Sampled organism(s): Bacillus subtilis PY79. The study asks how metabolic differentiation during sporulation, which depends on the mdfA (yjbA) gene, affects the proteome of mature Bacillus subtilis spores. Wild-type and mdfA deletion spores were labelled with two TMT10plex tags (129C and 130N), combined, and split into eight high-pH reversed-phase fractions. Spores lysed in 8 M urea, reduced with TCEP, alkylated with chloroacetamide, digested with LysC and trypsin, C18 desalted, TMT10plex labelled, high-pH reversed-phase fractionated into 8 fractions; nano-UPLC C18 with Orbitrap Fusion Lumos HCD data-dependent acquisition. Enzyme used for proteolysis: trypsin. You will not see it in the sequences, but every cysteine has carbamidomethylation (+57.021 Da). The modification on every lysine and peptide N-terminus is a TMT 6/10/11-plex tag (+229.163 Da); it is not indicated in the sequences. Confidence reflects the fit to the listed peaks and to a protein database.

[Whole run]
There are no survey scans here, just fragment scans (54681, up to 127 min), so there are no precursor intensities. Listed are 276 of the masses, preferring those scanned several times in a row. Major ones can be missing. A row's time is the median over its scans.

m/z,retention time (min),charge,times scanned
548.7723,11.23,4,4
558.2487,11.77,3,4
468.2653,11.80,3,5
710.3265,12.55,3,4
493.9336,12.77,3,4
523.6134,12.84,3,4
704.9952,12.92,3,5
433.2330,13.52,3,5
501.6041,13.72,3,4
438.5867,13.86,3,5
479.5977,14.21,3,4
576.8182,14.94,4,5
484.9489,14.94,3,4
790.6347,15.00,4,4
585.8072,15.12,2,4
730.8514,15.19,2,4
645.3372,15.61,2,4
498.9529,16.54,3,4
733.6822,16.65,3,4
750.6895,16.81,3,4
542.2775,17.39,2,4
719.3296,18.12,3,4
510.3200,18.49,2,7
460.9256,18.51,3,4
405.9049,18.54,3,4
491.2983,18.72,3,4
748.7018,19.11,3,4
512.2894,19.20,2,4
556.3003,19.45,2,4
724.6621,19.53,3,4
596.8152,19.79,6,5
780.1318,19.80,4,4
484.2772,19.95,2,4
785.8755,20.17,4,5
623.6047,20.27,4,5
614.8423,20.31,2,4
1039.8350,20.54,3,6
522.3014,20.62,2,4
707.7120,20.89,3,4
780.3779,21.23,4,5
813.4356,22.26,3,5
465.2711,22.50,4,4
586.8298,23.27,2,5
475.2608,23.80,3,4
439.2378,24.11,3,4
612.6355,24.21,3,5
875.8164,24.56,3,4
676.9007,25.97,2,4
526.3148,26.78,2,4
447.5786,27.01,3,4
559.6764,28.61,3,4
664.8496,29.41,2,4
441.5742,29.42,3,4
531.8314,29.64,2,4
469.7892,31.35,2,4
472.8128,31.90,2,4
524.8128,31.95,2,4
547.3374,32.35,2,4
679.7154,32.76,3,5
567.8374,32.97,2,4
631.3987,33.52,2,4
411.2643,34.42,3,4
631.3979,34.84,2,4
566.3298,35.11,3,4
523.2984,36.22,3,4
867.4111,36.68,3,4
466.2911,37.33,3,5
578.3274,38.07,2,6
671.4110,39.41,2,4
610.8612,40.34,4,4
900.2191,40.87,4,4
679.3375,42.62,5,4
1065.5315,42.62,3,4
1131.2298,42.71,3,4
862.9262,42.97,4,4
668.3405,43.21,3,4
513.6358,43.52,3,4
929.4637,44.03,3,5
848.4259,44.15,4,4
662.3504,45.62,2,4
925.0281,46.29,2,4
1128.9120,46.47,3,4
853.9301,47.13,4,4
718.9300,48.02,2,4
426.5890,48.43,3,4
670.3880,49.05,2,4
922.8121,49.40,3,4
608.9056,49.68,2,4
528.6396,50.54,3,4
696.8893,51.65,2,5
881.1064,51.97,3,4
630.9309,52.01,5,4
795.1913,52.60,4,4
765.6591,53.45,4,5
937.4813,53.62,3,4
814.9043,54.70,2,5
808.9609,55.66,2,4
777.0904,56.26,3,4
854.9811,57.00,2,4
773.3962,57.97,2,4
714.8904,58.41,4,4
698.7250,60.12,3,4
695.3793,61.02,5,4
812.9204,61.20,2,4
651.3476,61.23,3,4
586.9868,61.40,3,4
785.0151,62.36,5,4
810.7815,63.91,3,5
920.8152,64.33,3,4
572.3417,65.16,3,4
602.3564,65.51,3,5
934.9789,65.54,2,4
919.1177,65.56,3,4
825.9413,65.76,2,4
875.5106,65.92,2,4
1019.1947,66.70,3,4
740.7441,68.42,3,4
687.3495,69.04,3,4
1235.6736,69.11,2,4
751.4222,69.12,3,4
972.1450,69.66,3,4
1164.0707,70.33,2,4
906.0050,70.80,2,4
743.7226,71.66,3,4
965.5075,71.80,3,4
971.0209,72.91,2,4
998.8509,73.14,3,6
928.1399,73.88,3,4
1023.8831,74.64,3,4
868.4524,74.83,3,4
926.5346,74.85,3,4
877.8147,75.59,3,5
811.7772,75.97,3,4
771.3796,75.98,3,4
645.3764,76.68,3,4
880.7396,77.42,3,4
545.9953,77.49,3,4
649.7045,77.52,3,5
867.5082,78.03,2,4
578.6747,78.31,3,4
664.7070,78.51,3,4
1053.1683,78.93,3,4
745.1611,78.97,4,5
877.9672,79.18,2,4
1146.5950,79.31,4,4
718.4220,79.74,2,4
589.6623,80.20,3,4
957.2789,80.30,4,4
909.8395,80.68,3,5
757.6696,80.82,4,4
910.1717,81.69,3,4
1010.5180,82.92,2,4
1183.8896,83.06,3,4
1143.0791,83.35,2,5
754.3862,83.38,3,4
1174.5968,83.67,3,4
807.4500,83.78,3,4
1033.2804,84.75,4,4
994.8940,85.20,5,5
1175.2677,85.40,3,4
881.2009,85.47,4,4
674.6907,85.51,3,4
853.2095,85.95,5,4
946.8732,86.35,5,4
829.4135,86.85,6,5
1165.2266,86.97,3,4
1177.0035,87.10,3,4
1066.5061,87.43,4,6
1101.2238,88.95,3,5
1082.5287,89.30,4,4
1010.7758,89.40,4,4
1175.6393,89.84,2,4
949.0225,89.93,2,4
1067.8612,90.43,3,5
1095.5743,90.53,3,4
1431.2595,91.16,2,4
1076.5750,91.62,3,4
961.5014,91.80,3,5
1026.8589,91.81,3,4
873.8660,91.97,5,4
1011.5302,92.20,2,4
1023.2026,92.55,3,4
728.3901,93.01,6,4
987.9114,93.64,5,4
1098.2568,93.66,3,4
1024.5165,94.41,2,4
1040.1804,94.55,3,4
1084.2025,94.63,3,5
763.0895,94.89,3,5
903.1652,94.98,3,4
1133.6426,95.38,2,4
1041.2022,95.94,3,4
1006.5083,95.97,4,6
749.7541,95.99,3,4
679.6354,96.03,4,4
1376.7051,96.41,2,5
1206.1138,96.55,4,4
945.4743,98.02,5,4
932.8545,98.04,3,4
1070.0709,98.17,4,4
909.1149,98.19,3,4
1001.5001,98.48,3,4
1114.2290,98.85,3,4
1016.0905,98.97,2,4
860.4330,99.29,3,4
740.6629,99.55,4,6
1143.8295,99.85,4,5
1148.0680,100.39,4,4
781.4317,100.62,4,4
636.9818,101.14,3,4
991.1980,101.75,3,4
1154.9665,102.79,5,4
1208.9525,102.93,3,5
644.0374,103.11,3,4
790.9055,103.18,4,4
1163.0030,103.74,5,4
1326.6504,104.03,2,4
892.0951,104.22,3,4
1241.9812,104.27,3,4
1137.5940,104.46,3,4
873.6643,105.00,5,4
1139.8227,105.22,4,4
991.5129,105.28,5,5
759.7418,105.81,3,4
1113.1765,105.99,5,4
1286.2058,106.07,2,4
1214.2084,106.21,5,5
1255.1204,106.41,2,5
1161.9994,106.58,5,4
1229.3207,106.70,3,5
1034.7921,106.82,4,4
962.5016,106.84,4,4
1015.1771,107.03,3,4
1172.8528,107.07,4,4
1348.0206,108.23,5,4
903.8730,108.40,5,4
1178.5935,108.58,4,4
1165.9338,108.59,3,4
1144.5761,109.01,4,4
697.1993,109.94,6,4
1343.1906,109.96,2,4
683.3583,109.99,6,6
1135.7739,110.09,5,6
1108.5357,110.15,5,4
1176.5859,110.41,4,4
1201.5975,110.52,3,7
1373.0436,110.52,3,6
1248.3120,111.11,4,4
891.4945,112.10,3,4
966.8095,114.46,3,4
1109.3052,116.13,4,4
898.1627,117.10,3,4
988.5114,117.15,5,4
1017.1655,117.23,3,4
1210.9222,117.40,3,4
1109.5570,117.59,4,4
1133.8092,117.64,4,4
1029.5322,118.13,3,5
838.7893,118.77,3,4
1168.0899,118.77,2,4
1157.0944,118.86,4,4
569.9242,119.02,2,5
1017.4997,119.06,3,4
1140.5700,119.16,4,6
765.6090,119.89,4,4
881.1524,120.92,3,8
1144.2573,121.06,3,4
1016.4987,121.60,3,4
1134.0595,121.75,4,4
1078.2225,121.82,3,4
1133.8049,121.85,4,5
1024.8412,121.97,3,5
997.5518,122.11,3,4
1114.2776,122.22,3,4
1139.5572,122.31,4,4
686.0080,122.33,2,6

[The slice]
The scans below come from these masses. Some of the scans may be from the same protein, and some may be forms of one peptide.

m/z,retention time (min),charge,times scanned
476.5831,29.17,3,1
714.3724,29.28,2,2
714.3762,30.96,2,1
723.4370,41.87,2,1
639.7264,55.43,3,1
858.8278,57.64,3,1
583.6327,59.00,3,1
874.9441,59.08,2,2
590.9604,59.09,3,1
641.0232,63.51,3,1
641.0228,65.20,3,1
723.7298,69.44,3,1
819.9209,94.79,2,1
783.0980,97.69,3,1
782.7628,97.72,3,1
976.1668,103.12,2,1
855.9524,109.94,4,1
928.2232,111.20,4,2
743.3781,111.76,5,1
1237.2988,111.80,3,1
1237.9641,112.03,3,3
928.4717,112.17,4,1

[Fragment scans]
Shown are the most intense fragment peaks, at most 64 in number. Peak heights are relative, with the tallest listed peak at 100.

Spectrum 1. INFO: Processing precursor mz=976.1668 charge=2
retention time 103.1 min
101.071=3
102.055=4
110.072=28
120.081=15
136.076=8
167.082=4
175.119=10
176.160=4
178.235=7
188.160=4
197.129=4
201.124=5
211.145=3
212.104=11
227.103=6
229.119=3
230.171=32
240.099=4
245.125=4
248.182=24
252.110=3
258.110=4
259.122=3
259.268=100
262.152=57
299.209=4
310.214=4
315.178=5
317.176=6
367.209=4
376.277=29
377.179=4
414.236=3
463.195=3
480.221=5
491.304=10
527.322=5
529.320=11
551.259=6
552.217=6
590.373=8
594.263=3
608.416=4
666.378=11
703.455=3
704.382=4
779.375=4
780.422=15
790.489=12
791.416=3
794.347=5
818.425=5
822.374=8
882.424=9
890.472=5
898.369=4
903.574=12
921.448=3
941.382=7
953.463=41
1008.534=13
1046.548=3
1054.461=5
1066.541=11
Candidate: no peptide assigned

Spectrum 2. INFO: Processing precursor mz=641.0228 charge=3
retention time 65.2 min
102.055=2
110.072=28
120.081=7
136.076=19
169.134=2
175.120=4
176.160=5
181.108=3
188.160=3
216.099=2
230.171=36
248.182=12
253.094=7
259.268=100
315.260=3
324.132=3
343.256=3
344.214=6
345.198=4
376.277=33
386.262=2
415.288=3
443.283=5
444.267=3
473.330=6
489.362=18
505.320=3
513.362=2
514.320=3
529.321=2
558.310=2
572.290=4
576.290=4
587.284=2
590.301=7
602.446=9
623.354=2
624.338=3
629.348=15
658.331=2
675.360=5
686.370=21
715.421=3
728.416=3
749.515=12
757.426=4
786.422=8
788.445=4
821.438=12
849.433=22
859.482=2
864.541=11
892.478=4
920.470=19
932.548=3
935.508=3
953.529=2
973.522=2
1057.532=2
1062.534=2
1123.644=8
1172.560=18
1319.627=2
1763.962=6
Candidate: NVADGYAHN[+0.9840]FLIK 99%
Protein: Large ribosomal subunit protein bL9 (rplI, P37437)
Peak identities:
376.277  y1+
489.362  y2+
602.446  y3+
749.515  y4+
864.541  y5+
344.214  b1+
443.283  b2+
514.320  b3+
629.348  b4+
686.370  b5+
849.433  b6+
920.470  b7+
1057.532  b8+
1172.560  b9+
1319.627  b10+
415.288  a2+
821.438  a6+
892.478  a7+
253.094  int. HN[+0.9840]
324.132  int. AHN[+0.9840]
110.072  immonium H
120.081  immonium F
136.076  immonium Y
230.171  whole tag

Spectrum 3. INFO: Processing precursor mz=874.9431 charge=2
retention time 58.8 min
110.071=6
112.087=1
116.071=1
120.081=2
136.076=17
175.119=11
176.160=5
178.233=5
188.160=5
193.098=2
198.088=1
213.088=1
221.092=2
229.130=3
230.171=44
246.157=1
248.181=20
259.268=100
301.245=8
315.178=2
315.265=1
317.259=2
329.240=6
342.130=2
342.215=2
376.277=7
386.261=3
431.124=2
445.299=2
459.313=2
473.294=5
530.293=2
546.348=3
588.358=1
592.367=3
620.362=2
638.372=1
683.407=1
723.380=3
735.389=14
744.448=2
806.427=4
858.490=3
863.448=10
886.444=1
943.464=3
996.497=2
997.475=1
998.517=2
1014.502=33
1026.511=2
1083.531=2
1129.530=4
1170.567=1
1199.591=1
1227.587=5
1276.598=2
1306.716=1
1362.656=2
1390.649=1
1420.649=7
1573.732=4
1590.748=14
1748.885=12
Candidate: VGSFDAGYGSGYLAR 99%
Protein: 1,4-dihydroxy-2-naphthoyl-CoA synthase (menB, P23966)
Peak identities:
175.119  y1+
246.157  y2+
723.380  y7+
886.444  y8+
943.464  y9+
1014.502  y10+
1129.530  y11+
1276.598  y12+
1420.649  y14+
329.240  b1+
386.261  b2+
473.294  b3+
620.362  b4+
735.389  b5+
806.427  b6+
863.448  b7+
1026.511  b8+
1083.531  b9+
1170.567  b10+
1227.587  b11+
1390.649  b12+
229.130  y2-NH3+
342.215  y3-NH3+
996.497  y10-H2O+
997.475  y10-NH3+
301.245  a1+
445.299  a3+
592.367  a4+
998.517  a8+
1199.591  a11+
1362.656  a12+
1748.885  prec+
112.087  immonium R-NH3
120.081  immonium F
136.076  immonium Y
230.171  whole tag

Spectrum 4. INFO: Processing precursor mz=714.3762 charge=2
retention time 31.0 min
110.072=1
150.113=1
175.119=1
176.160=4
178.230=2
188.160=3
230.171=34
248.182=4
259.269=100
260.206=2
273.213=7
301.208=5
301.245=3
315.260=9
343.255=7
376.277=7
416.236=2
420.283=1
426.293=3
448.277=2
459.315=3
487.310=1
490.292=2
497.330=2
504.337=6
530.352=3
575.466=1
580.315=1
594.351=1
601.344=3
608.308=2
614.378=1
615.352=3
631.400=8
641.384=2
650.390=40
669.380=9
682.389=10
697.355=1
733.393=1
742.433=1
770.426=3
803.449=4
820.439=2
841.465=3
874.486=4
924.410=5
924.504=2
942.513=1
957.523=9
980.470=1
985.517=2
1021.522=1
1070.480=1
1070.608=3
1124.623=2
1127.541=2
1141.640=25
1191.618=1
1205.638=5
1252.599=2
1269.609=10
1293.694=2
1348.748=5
Candidate: AFCSGGDQK 90%
Protein: 1,4-dihydroxy-2-naphthoyl-CoA synthase (menB, P23966)
Peak identities:
376.277  y1+
504.337  y2+
820.439  y6+
980.470  y7+
1127.541  y8+
301.208  b1+
448.277  b2+
608.308  b3+
924.410  b7+
487.310  y2-NH3+
273.213  a1+
420.283  a2+
580.315  a3+
230.171  whole tag

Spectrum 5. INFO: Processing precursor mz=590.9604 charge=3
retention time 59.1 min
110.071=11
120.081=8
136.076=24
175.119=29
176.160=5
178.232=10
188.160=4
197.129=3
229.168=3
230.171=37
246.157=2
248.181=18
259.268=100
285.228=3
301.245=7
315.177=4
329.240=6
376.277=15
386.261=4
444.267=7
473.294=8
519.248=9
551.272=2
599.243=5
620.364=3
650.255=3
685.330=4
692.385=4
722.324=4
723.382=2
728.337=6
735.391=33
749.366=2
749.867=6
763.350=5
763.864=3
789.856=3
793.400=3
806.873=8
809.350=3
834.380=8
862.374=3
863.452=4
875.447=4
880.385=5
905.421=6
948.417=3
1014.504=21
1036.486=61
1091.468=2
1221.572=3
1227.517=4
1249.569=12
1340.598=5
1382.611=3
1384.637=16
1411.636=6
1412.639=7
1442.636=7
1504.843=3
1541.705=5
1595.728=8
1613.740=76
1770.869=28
Candidate: unidentified

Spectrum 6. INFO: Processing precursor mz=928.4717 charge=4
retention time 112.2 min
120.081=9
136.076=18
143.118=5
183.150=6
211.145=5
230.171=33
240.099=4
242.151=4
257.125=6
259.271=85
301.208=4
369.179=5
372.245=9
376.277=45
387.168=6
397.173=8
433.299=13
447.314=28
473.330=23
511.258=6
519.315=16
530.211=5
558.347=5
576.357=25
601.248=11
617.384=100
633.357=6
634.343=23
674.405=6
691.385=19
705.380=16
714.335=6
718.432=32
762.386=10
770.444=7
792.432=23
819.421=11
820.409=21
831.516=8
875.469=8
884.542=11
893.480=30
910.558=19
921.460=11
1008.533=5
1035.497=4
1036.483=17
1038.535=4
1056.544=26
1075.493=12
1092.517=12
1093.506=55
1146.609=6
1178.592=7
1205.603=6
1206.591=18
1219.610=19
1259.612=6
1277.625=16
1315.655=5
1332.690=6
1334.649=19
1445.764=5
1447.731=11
Candidate: AAFN[+0.9840]ADTDGLAGIQQFAGDATLLYYTTDEAK 98%
Protein: 1,4-dihydroxy-2-naphthoyl-CoA synthase (menB, P23966)
Peak identities:
376.277  y1+
447.314  y2+
576.357  y3+
691.385  y4+
792.432  y5+
893.480  y6+
1056.544  y7+
1219.610  y8+
1332.690  y9+
301.208  b1+
372.245  b2+
519.315  b3+
634.343  b4+
705.380  b5+
820.409  b6+
921.460  b7+
1036.483  b8+
1093.506  b9+
1206.591  b10+
1277.625  b11+
1334.649  b12+
1447.731  b13+
558.347  y3-H2O+
875.469  y6-H2O+
1038.535  y7-H2O+
1315.655  y9-NH3+
1075.493  b9-H2O+
1259.612  b11-H2O+
1178.592  a10+
242.151  int. IQ
257.125  int. QQ
120.081  immonium F
136.076  immonium Y
230.171  whole tag

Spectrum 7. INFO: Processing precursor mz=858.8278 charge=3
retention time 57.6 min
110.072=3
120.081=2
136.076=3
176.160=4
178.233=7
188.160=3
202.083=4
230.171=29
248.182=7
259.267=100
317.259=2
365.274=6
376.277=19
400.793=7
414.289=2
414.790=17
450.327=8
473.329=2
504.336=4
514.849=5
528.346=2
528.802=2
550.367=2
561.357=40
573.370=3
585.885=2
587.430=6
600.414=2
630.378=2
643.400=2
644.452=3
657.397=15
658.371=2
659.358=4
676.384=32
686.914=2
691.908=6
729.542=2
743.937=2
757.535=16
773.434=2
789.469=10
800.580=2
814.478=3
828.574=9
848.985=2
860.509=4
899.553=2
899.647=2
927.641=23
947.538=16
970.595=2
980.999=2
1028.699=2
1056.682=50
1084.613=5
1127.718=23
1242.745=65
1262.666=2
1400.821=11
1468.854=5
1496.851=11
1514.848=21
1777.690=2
Candidate: KGLAVEAN[+0.9840]ASNISALN[+0.9840]GQK 98%
Protein: Large ribosomal subunit protein bL9 (rplI, P37437)
Peak identities:
376.277  y1+
504.336  y2+
561.357  y3+
676.384  y4+
789.469  y5+
860.509  y6+
947.538  y7+
587.430  b1+
644.452  b2+
757.535  b3+
828.574  b4+
414.790  b4++
927.641  b5+
1056.682  b6+
1127.718  b7+
1242.745  b8+
657.397  b9++
1400.821  b10+
814.478  b12++
658.371  y4-H2O+
659.358  y4-NH3+
691.908  b10-H2O++
1496.851  b11-H2O+
848.985  b13-H2O++
729.542  a3+
800.580  a4+
899.647  a5+
202.083  int. SN
230.171  whole tag

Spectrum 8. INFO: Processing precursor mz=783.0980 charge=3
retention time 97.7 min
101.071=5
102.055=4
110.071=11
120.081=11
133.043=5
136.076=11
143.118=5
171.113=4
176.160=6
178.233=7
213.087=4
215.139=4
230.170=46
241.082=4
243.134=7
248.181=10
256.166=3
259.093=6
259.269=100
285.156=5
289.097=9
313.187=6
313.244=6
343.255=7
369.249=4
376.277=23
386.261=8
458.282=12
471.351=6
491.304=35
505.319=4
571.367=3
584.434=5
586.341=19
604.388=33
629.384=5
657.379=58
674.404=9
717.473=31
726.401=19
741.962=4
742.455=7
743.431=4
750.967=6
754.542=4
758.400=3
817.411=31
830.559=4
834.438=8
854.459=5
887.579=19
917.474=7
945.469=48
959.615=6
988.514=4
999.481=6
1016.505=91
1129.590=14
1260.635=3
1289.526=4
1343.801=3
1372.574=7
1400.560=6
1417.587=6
Candidate: IDQACQALEEAGILIKD with an M+2 precursor 99%
Protein: Transcription repressor NadR (nadR, P39667)
Peak identities:
491.304  y2+
604.388  y3+
717.473  y4+
830.559  y5+
887.579  y6+
343.255  b1+
458.282  b2+
586.341  b3+
657.379  b4+
817.411  b5+
945.469  b6+
1016.505  b7+
1129.590  b8+
999.481  b7-NH3+
629.384  a4+
917.474  a6+
988.514  a7+
143.118  int. GI-CO
171.113  int. GI
215.139  int. LE-CO
241.082  int. EE-H2O
243.134  int. LE
259.093  int. EE
289.097  int. CQ
313.187  int. QAL
471.351  int. IK
584.434  int. LIK
101.071  immonium Q
102.055  immonium E
133.043  immonium C(cam)
230.170  whole tag

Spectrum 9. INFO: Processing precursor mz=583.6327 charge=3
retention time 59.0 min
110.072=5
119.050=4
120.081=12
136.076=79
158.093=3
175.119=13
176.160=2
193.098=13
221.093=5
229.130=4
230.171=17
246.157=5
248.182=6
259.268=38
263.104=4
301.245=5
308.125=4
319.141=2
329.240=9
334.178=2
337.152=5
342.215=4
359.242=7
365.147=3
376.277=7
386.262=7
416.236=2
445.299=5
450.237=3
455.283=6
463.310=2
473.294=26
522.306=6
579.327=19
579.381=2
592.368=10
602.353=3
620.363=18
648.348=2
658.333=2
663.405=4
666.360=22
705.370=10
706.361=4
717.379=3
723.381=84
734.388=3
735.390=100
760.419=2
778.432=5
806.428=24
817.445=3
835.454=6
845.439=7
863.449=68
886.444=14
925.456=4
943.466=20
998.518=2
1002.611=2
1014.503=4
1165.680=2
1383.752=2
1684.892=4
Same neutral mass as scan 3, in a different charge state and at about the same time. The peaks in common include that scan's b6+, b7+, y1+, y2+, y7+, y8+, y9+ and y10+.
Candidate: VGSFDAGYGSGYLAR 99%
Protein: 1,4-dihydroxy-2-naphthoyl-CoA synthase (menB, P23966)
Peak identities:
175.119  y1+
246.157  y2+
359.242  y3+
522.306  y4+
579.327  y5+
666.360  y6+
723.381  y7+
886.444  y8+
943.466  y9+
1014.503  y10+
329.240  b1+
386.262  b2+
473.294  b3+
620.363  b4+
735.390  b5+
806.428  b6+
863.449  b7+
158.093  y1-NH3+
229.130  y2-NH3+
342.215  y3-NH3+
648.348  y6-H2O+
705.370  y7-H2O+
706.361  y7-NH3+
925.456  y9-H2O+
455.283  b3-H2O+
602.353  b4-H2O+
717.379  b5-H2O+
845.439  b7-H2O+
301.245  a1+
445.299  a3+
592.368  a4+
778.432  a6+
835.454  a7+
193.098  int. GY-CO
221.093  int. GY
263.104  int. FD
308.125  int. YGS
334.178  int. GYL
365.147  int. GYGS
120.081  immonium F
136.076  immonium Y
230.171  whole tag

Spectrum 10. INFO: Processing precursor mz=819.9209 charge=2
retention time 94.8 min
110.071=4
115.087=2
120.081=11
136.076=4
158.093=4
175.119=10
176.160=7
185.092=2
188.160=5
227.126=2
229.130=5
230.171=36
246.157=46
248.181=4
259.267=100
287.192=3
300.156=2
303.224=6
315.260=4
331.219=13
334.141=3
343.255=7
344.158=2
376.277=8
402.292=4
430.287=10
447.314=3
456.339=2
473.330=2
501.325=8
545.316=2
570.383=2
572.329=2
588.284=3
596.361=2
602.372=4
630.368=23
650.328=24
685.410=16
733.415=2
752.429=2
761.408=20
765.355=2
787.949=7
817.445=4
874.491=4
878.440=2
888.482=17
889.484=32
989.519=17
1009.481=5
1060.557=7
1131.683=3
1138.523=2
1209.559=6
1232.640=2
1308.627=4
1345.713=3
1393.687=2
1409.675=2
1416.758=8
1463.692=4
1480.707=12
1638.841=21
Candidate: TVAEMIDAFADAR 99%
Protein: 1,4-dihydroxy-2-naphthoyl-CoA synthase (menB, P23966)
Peak identities:
175.119  y1+
246.157  y2+
650.328  y6+
765.355  y7+
878.440  y8+
1009.481  y9+
1138.523  y10+
1209.559  y11+
1308.627  y12+
331.219  b1+
430.287  b2+
501.325  b3+
630.368  b4+
761.408  b5+
874.491  b6+
989.519  b7+
1060.557  b8+
1393.687  b11+
158.093  y1-NH3+
229.130  y2-NH3+
344.158  y3-NH3+
303.224  a1+
402.292  a2+
473.330  a3+
602.372  a4+
733.415  a5+
1638.841  prec+
300.156  int. VAE
334.141  int. DAF
120.081  immonium F
230.171  whole tag

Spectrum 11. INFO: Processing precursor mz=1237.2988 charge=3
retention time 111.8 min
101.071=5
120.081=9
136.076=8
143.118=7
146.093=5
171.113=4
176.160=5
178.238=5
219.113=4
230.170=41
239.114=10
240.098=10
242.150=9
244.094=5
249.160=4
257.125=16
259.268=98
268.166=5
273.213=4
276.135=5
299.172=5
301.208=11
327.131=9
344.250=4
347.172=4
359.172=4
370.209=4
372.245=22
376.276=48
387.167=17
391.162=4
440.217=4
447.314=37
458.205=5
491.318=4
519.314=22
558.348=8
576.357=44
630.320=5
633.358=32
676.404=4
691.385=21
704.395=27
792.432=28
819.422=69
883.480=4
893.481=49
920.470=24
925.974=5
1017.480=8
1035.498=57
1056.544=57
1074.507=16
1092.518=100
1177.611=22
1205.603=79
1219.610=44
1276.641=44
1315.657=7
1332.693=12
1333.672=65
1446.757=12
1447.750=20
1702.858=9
Against scan 6, the neutral mass is about 0.98 Da lighter. Shared peaks include scan 6's y2+, y3+, y4+, y5+, y6+, y7+, y8+ and y9+. Shifted by that mass: scan 6's b4+ to 633.358, b5+ to 704.395, b6+ to 819.422, b7+ to 920.470, b8+ to 1035.498.
Candidate: AAFNADTDGLAGIQQFAGDATLLYYTTDEAK 99%
Protein: 1,4-dihydroxy-2-naphthoyl-CoA synthase (menB, P23966)
Peak identities:
376.276  y1+
447.314  y2+
576.357  y3+
691.385  y4+
792.432  y5+
893.481  y6+
1056.544  y7+
1219.610  y8+
1332.693  y9+
301.208  b1+
372.245  b2+
519.314  b3+
633.358  b4+
704.395  b5+
819.422  b6+
920.470  b7+
1035.498  b8+
1092.518  b9+
1205.603  b10+
1276.641  b11+
1333.672  b12+
1446.757  b13+
1702.858  b15+
558.348  y3-H2O+
1017.480  b8-H2O+
1074.507  b9-H2O+
1315.657  b12-H2O+
273.213  a1+
344.250  a2+
491.318  a3+
676.404  a5+
1177.611  a10+
143.118  int. GL-CO
171.113  int. GL
219.113  int. AF
242.150  int. IQ
244.094  int. AGD
257.125  int. QQ
276.135  int. QF
299.172  int. GIQ
347.172  int. QFA
370.209  int. IQQ
391.162  int. FAGD
440.217  int. LYY
101.071  immonium Q
120.081  immonium F
136.076  immonium Y
230.170  whole tag
1447.750  b13+ isotope

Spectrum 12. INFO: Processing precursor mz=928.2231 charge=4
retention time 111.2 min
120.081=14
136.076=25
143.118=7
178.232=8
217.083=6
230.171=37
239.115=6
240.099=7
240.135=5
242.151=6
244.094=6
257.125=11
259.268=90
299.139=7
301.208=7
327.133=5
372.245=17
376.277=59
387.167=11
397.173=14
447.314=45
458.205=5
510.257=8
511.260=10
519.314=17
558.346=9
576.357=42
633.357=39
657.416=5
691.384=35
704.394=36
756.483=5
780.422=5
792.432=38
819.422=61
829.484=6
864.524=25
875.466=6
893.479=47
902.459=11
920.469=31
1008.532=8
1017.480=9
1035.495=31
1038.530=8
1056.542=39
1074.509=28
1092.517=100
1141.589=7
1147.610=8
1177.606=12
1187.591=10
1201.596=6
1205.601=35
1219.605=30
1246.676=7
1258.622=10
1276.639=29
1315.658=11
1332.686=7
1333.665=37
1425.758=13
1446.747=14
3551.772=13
The same neutral mass as scan 11, in a different charge state. The peaks in common include scan 11's y2+, y3+, y4+, y5+, y6+, y7+, y8+ and y9+.
Candidate: AAFNADTDGLAGIQQFAGDATLLYYTTDEAK 99%
Protein: 1,4-dihydroxy-2-naphthoyl-CoA synthase (menB, P23966)
Peak identities:
376.277  y1+
447.314  y2+
576.357  y3+
691.384  y4+
792.432  y5+
893.479  y6+
1056.542  y7+
1219.605  y8+
1332.686  y9+
301.208  b1+
372.245  b2+
519.314  b3+
633.357  b4+
704.394  b5+
819.422  b6+
920.469  b7+
1035.495  b8+
1092.517  b9+
1205.601  b10+
1276.639  b11+
1333.665  b12+
1446.747  b13+
558.346  y3-H2O+
875.466  y6-H2O+
1038.530  y7-H2O+
1201.596  y8-H2O+
902.459  b7-H2O+
1017.480  b8-H2O+
1074.509  b9-H2O+
1187.591  b10-H2O+
1258.622  b11-H2O+
1315.658  b12-H2O+
1177.606  a10+
217.083  int. DT
242.151  int. IQ
244.094  int. AGD
257.125  int. QQ
299.139  int. YY-CO
327.133  int. YY
120.081  immonium F
136.076  immonium Y
230.171  whole tag

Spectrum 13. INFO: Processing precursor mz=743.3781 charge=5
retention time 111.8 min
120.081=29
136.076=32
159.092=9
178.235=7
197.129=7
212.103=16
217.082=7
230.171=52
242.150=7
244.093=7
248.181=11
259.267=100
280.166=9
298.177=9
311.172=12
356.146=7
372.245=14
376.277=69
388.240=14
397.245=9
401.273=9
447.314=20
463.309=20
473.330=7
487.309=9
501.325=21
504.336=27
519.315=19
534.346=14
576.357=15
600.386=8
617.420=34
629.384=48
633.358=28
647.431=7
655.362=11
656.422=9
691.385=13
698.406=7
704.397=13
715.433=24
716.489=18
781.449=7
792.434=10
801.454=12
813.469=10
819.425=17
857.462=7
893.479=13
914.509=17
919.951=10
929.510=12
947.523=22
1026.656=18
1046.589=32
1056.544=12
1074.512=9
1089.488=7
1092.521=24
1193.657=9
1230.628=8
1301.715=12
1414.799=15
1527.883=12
Candidate: AAFNADTDGLAGIQQFAGDATLLYYTTDEAK with an M+3 precursor 60%; or AAFNADTDGLAGIQ[+0.9840]QFAGDATLLYYTTDEAK with an M+2 precursor 15%; or AAFNADTDGLAGIQQ[+0.9840]FAGDATLLYYTTDEAK with an M+2 precursor 15%
Protein: 1,4-dihydroxy-2-naphthoyl-CoA synthase (menB, P23966)
Peak identities (first sequence):
376.277  y1+
447.314  y2+
576.357  y3+
691.385  y4+
792.434  y5+
893.479  y6+
1056.544  y7+
372.245  b2+
519.315  b3+
633.358  b4+
704.397  b5+
819.425  b6+
1092.521  b9+
280.166  y3-NH3++
1074.512  b9-H2O+
242.150  int. GLA
244.093  int. AGD
120.081  immonium F
136.076  immonium Y
230.171  whole tag

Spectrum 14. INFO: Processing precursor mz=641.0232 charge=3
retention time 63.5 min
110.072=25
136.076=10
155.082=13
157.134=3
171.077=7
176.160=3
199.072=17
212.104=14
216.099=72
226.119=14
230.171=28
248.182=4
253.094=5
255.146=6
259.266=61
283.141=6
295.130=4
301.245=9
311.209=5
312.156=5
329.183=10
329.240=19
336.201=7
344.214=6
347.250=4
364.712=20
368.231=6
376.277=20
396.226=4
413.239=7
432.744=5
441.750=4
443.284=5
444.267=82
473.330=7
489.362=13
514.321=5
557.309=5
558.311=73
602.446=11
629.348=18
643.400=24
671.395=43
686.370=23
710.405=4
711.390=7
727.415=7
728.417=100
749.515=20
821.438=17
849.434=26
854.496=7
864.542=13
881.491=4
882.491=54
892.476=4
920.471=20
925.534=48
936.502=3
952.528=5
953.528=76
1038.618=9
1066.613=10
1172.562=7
Same precursor as scan 2, but 2 min earlier. Recurring here: that scan's b6+, b7+, b9+, y1+, y2+, y3+, y4+ and y5+.
Candidate: NVADGYAHN[+0.9840]FLIK 99%
Protein: Large ribosomal subunit protein bL9 (rplI, P37437)
Peak identities:
376.277  y1+
489.362  y2+
602.446  y3+
749.515  y4+
864.542  y5+
344.214  b1+
443.284  b2+
514.321  b3+
629.348  b4+
686.370  b5+
849.434  b6+
920.471  b7+
1172.562  b9+
821.438  a6+
892.476  a7+
110.072  immonium H
136.076  immonium Y
230.171  whole tag

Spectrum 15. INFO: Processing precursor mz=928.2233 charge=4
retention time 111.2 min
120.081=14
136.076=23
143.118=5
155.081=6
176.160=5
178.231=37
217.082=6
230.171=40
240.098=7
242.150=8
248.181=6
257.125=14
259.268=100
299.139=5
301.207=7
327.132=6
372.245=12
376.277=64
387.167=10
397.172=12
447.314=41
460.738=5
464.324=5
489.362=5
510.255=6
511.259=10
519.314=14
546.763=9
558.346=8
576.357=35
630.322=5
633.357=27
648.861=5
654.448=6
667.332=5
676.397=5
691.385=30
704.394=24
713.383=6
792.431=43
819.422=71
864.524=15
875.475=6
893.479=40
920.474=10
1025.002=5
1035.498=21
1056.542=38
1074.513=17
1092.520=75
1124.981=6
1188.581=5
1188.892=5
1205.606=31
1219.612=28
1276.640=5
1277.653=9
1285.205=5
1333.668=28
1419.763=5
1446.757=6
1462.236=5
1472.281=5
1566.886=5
Same precursor as scan 12 and at about the same time. Recurring here: scan 12's y1+, y2+, y3+, y4+, y5+, y6+, y7+ and y8+.
Candidate: AAFNADTDGLAGIQQFAGDATLLYYTTDEAK 99%
Protein: 1,4-dihydroxy-2-naphthoyl-CoA synthase (menB, P23966)
Peak identities:
376.277  y1+
447.314  y2+
576.357  y3+
691.385  y4+
792.431  y5+
893.479  y6+
1056.542  y7+
1219.612  y8+
301.207  b1+
372.245  b2+
519.314  b3+
633.357  b4+
704.394  b5+
819.422  b6+
920.474  b7+
1035.498  b8+
1092.520  b9+
1205.606  b10+
1276.640  b11+
1333.668  b12+
1446.757  b13+
558.346  y3-H2O+
875.475  y6-H2O+
1074.513  b9-H2O+
1188.581  b10-NH3+
676.397  a5+
217.082  int. DT
242.150  int. IQ
257.125  int. QQ
120.081  immonium F
136.076  immonium Y
230.171  whole tag

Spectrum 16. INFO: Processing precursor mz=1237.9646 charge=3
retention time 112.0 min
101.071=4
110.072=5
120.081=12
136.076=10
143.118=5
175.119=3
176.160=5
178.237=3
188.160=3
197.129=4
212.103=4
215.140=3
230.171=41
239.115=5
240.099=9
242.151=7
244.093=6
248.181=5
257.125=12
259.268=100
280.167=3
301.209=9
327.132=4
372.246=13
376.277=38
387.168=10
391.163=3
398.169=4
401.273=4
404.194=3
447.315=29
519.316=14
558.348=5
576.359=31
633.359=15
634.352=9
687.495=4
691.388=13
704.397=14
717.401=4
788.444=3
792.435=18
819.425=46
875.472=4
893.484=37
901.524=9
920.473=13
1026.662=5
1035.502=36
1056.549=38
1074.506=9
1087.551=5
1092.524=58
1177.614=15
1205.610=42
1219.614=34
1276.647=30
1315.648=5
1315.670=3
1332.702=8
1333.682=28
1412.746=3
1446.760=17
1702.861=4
Candidate: AAFNADTDGLAGIQQFAGDATLLYYTTDEAK with an M+2 precursor 99%
Protein: 1,4-dihydroxy-2-naphthoyl-CoA synthase (menB, P23966)
Peak identities:
376.277  y1+
447.315  y2+
576.359  y3+
691.388  y4+
792.435  y5+
893.484  y6+
1056.549  y7+
1219.614  y8+
1332.702  y9+
301.209  b1+
372.246  b2+
519.316  b3+
633.359  b4+
704.397  b5+
819.425  b6+
920.473  b7+
1035.502  b8+
1092.524  b9+
1205.610  b10+
1276.647  b11+
1446.760  b13+
1702.861  b15+
558.348  y3-H2O+
280.167  y3-NH3++
875.472  y6-H2O+
1315.670  y9-NH3+
1074.506  b9-H2O+
1315.648  b12-H2O+
1177.614  a10+
197.129  int. TL-H2O
215.140  int. TL
242.151  int. IQ
244.093  int. AGD
257.125  int. QQ
391.163  int. FAGD
404.194  int. QQF
101.071  immonium Q
120.081  immonium F
136.076  immonium Y
230.171  whole tag

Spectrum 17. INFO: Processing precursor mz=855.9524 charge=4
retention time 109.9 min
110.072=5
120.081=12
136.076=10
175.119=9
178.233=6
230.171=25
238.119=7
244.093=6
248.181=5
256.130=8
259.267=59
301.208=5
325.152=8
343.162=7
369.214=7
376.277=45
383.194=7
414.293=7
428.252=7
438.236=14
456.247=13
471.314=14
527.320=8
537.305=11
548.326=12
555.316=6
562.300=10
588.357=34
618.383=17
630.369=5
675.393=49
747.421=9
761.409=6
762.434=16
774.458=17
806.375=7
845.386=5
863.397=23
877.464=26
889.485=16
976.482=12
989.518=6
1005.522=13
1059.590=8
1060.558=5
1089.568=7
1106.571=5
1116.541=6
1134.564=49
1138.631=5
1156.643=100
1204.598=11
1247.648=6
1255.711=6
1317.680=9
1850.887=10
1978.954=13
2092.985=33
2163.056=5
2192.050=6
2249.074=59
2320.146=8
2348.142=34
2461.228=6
Candidate: TVAEMIDAFADARDDQNVGVIVLAGAGDK with an M+1 precursor 99%
Protein: 1,4-dihydroxy-2-naphthoyl-CoA synthase (menB, P23966)
Peak identities:
376.277  y1+
548.326  y3+
747.421  y6+
630.369  b4+
761.409  b5+
989.518  b7+
1060.558  b8+
1850.887  b15+
1978.954  b16+
2092.985  b17+
2192.050  b18+
2249.074  b19+
2348.142  b20+
2461.228  b21+
2320.146  a20+
244.093  int. AGD
120.081  immonium F
230.171  whole tag

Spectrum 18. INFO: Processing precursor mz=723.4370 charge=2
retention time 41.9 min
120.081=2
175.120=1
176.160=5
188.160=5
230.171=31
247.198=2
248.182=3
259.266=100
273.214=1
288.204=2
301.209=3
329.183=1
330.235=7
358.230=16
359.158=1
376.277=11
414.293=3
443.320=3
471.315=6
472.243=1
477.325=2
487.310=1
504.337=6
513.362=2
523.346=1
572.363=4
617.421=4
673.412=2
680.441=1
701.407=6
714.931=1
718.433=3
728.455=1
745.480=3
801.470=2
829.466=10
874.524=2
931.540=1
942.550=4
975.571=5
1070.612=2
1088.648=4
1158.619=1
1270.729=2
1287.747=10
Candidate: QITEQLQK 99%
Protein: Large ribosomal subunit protein bL9 (rplI, P37437)
Peak identities:
376.277  y1+
504.337  y2+
617.421  y3+
745.480  y4+
874.524  y5+
975.571  y6+
1088.648  y7+
358.230  b1+
471.315  b2+
572.363  b3+
701.407  b4+
829.466  b5+
942.550  b6+
1070.612  b7+
487.310  y2-NH3+
728.455  y4-NH3+
330.235  a1+
443.320  a2+
673.412  a4+
801.470  a5+
714.931  prec-NH3++
359.158  int. TEQ
472.243  int. ITEQ
230.171  whole tag

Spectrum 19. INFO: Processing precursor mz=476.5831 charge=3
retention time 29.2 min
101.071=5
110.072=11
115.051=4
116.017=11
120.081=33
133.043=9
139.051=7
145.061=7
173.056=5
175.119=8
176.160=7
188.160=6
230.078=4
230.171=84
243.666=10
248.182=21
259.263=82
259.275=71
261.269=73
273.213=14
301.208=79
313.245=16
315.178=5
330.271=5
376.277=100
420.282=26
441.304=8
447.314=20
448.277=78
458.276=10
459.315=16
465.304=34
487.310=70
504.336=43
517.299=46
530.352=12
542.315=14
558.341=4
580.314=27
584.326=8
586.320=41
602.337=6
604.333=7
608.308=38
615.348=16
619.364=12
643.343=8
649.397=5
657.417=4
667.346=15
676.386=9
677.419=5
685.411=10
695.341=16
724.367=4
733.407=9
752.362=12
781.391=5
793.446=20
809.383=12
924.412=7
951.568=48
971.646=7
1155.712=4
The same neutral mass as scan 4, in a different charge state, but 2 min earlier. Recurring here: that scan's b1+, b2+, b3+, b7+, y1+ and y2+.
Candidate: AFCSGGDQK 99%
Protein: 1,4-dihydroxy-2-naphthoyl-CoA synthase (menB, P23966)
Peak identities:
376.277  y1+
504.336  y2+
619.364  y3+
676.386  y4+
733.407  y5+
301.208  b1+
448.277  b2+
608.308  b3+
695.341  b4+
752.362  b5+
809.383  b6+
924.412  b7+
487.310  y2-NH3+
602.337  y3-NH3+
273.213  a1+
420.282  a2+
580.314  a3+
667.346  a4+
724.367  a5+
781.391  a6+
115.051  int. GG
145.061  int. SG
173.056  int. GD
230.078  int. GGD
101.071  immonium Q
120.081  immonium F
133.043  immonium C(cam)
230.171  whole tag

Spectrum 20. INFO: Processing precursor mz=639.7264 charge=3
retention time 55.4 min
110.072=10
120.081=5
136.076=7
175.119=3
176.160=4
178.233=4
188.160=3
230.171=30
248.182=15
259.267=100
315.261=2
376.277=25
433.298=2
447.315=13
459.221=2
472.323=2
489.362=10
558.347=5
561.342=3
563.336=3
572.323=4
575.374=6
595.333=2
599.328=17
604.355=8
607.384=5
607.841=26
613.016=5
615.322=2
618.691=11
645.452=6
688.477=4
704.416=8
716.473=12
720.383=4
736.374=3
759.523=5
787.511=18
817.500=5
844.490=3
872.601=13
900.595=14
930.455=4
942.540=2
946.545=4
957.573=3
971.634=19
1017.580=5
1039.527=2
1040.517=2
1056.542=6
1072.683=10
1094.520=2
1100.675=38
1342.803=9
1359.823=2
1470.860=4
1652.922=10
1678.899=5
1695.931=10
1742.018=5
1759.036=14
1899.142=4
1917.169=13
Candidate: KEAIAELEQAK 99%
Protein: Large ribosomal subunit protein bL9 (rplI, P37437)
Peak identities:
376.277  y1+
447.315  y2+
575.374  y3+
704.416  y4+
817.500  y5+
946.545  y6+
1017.580  y7+
716.473  b2+
787.511  b3+
900.595  b4+
971.634  b5+
1100.675  b6+
607.384  b7++
1342.803  b8+
1470.860  b9+
558.347  y3-NH3+
688.477  a2+
759.523  a3+
872.601  a4+
1072.683  a6+
1917.169  prec+
230.171  whole tag

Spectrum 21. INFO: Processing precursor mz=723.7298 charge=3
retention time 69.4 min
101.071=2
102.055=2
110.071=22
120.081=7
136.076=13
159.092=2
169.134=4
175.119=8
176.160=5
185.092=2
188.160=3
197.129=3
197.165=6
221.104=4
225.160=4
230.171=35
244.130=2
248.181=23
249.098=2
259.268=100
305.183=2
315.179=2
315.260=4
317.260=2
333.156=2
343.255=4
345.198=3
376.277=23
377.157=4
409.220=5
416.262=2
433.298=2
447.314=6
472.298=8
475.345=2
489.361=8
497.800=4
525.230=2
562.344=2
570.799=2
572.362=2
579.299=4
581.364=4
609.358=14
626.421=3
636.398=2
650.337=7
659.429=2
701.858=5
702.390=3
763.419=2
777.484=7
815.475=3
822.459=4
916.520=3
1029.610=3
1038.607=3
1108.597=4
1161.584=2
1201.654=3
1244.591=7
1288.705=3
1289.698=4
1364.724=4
Candidate: IEHPVYGDLTAAIQVGTR 90%
Protein: Transcription repressor NadR (nadR, P39667)
Peak identities:
175.119  y1+
815.475  y8+
916.520  y9+
1029.610  y10+
1201.654  y12+
1364.724  y13+
343.255  b1+
472.298  b2+
609.358  b3+
305.183  b3++
570.799  b8++
315.179  y3-H2O+
315.260  a1+
581.364  a3+
244.130  int. TAA
101.071  immonium Q
102.055  immonium E
110.071  immonium H
136.076  immonium Y
230.171  whole tag

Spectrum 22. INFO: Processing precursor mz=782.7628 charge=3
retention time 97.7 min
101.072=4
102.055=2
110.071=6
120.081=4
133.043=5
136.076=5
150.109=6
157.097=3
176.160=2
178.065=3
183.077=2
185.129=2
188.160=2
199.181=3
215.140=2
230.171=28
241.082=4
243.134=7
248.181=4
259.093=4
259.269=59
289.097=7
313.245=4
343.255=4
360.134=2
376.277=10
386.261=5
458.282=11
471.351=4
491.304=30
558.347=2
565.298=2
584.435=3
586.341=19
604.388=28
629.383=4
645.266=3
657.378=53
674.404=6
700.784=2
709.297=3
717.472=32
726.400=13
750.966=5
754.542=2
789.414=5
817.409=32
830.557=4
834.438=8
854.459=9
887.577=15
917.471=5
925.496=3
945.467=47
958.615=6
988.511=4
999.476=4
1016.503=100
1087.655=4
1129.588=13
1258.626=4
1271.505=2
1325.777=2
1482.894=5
Candidate: IDQACQALEEAGILIKD with an M+1 precursor 99%
Protein: Transcription repressor NadR (nadR, P39667)
Peak identities:
491.304  y2+
604.388  y3+
717.472  y4+
830.557  y5+
887.577  y6+
958.615  y7+
1087.655  y8+
343.255  b1+
458.282  b2+
586.341  b3+
657.378  b4+
817.409  b5+
945.467  b6+
1016.503  b7+
1129.588  b8+
1258.626  b9+
999.476  b7-NH3+
558.347  a3+
629.383  a4+
789.414  a5+
917.471  a6+
988.511  a7+
185.129  int. AL
215.140  int. LE-CO
241.082  int. EE-H2O
243.134  int. LE
259.093  int. EE
289.097  int. CQ
360.134  int. QAC
471.351  int. IK
584.435  int. LIK
101.072  immonium Q
102.055  immonium E
133.043  immonium C(cam)
230.171  whole tag

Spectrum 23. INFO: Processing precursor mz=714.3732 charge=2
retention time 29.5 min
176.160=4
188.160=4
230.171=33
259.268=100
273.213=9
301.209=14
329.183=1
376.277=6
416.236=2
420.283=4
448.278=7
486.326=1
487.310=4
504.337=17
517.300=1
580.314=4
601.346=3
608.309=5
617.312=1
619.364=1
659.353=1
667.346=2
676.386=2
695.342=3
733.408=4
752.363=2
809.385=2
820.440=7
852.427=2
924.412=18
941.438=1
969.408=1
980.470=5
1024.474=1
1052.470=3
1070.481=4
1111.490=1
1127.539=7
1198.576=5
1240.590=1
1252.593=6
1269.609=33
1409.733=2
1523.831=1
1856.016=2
The same neutral mass as scan 19, at another charge and at about the same time. Shared peaks include that scan's b5+, b6+, b7+, y1+, y2+, y3+, y4+ and y5+.
Candidate: AFCSGGDQK 99%
Protein: 1,4-dihydroxy-2-naphthoyl-CoA synthase (menB, P23966)
Peak identities:
376.277  y1+
504.337  y2+
619.364  y3+
676.386  y4+
733.408  y5+
820.440  y6+
980.470  y7+
1127.539  y8+
301.209  b1+
448.278  b2+
608.309  b3+
695.342  b4+
752.363  b5+
809.385  b6+
924.412  b7+
1052.470  b8+
486.326  y2-H2O+
487.310  y2-NH3+
659.353  y4-NH3+
273.213  a1+
420.283  a2+
580.314  a3+
667.346  a4+
1024.474  a8+
230.171  whole tag

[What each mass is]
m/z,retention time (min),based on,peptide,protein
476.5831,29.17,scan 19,AFCSGGDQK,menB
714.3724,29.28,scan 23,AFCSGGDQK,menB
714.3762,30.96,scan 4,AFCSGGDQK,menB
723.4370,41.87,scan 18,QITEQLQK,rplI
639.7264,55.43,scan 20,KEAIAELEQAK,rplI
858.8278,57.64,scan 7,KGLAVEAN[+0.9840]ASNISALN[+0.9840]GQK,rplI
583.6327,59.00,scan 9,VGSFDAGYGSGYLAR,menB
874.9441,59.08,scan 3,VGSFDAGYGSGYLAR,menB
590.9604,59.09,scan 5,unknown,-
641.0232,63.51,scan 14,NVADGYAHN[+0.9840]FLIK,rplI
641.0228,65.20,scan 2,NVADGYAHN[+0.9840]FLIK,rplI
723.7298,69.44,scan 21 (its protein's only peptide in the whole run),IEHPVYGDLTAAIQVGTR,nadR (rests on one peptide)
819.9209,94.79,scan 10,TVAEMIDAFADAR,menB
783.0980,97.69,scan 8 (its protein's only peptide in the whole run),IDQACQALEEAGILIKD with an M+2 precursor,nadR (rests on one peptide)
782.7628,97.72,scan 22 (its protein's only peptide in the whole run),IDQACQALEEAGILIKD with an M+1 precursor,nadR (rests on one peptide)
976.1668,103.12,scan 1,unknown,-
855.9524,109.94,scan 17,TVAEMIDAFADARDDQNVGVIVLAGAGDK with an M+1 precursor,menB
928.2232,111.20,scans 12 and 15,AAFNADTDGLAGIQQFAGDATLLYYTTDEAK,menB
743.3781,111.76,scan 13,AAFNADTDGLAGIQQFAGDATLLYYTTDEAK with an M+3 precursor (uncertain),menB
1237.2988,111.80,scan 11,AAFNADTDGLAGIQQFAGDATLLYYTTDEAK,menB
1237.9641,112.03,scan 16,AAFNADTDGLAGIQQFAGDATLLYYTTDEAK with an M+2 precursor,menB
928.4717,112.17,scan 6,AAFN[+0.9840]ADTDGLAGIQQFAGDATLLYYTTDEAK,menB

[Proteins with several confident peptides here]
- Scans 2, 7, 14, 18 and 20: 4 peptides of Large ribosomal subunit protein bL9 (rplI, P37437). These scans cover residues 20-51, 56-66 and 97-104 of its 149 residues.
- Scans 3, 4, 6, 9, 10, 11, 12, 13, 15, 16, 17, 19 and 23: 5 peptides of 1,4-dihydroxy-2-naphthoyl-CoA synthase (menB, P23966). These scans cover residues 39-76, 145-159 and 220-250 of its 271 residues.
- Scans 8, 21 and 22: 2 peptides of Transcription repressor NadR (nadR, P39667). These scans cover residues 109-126 and 164-180 of its 180 residues.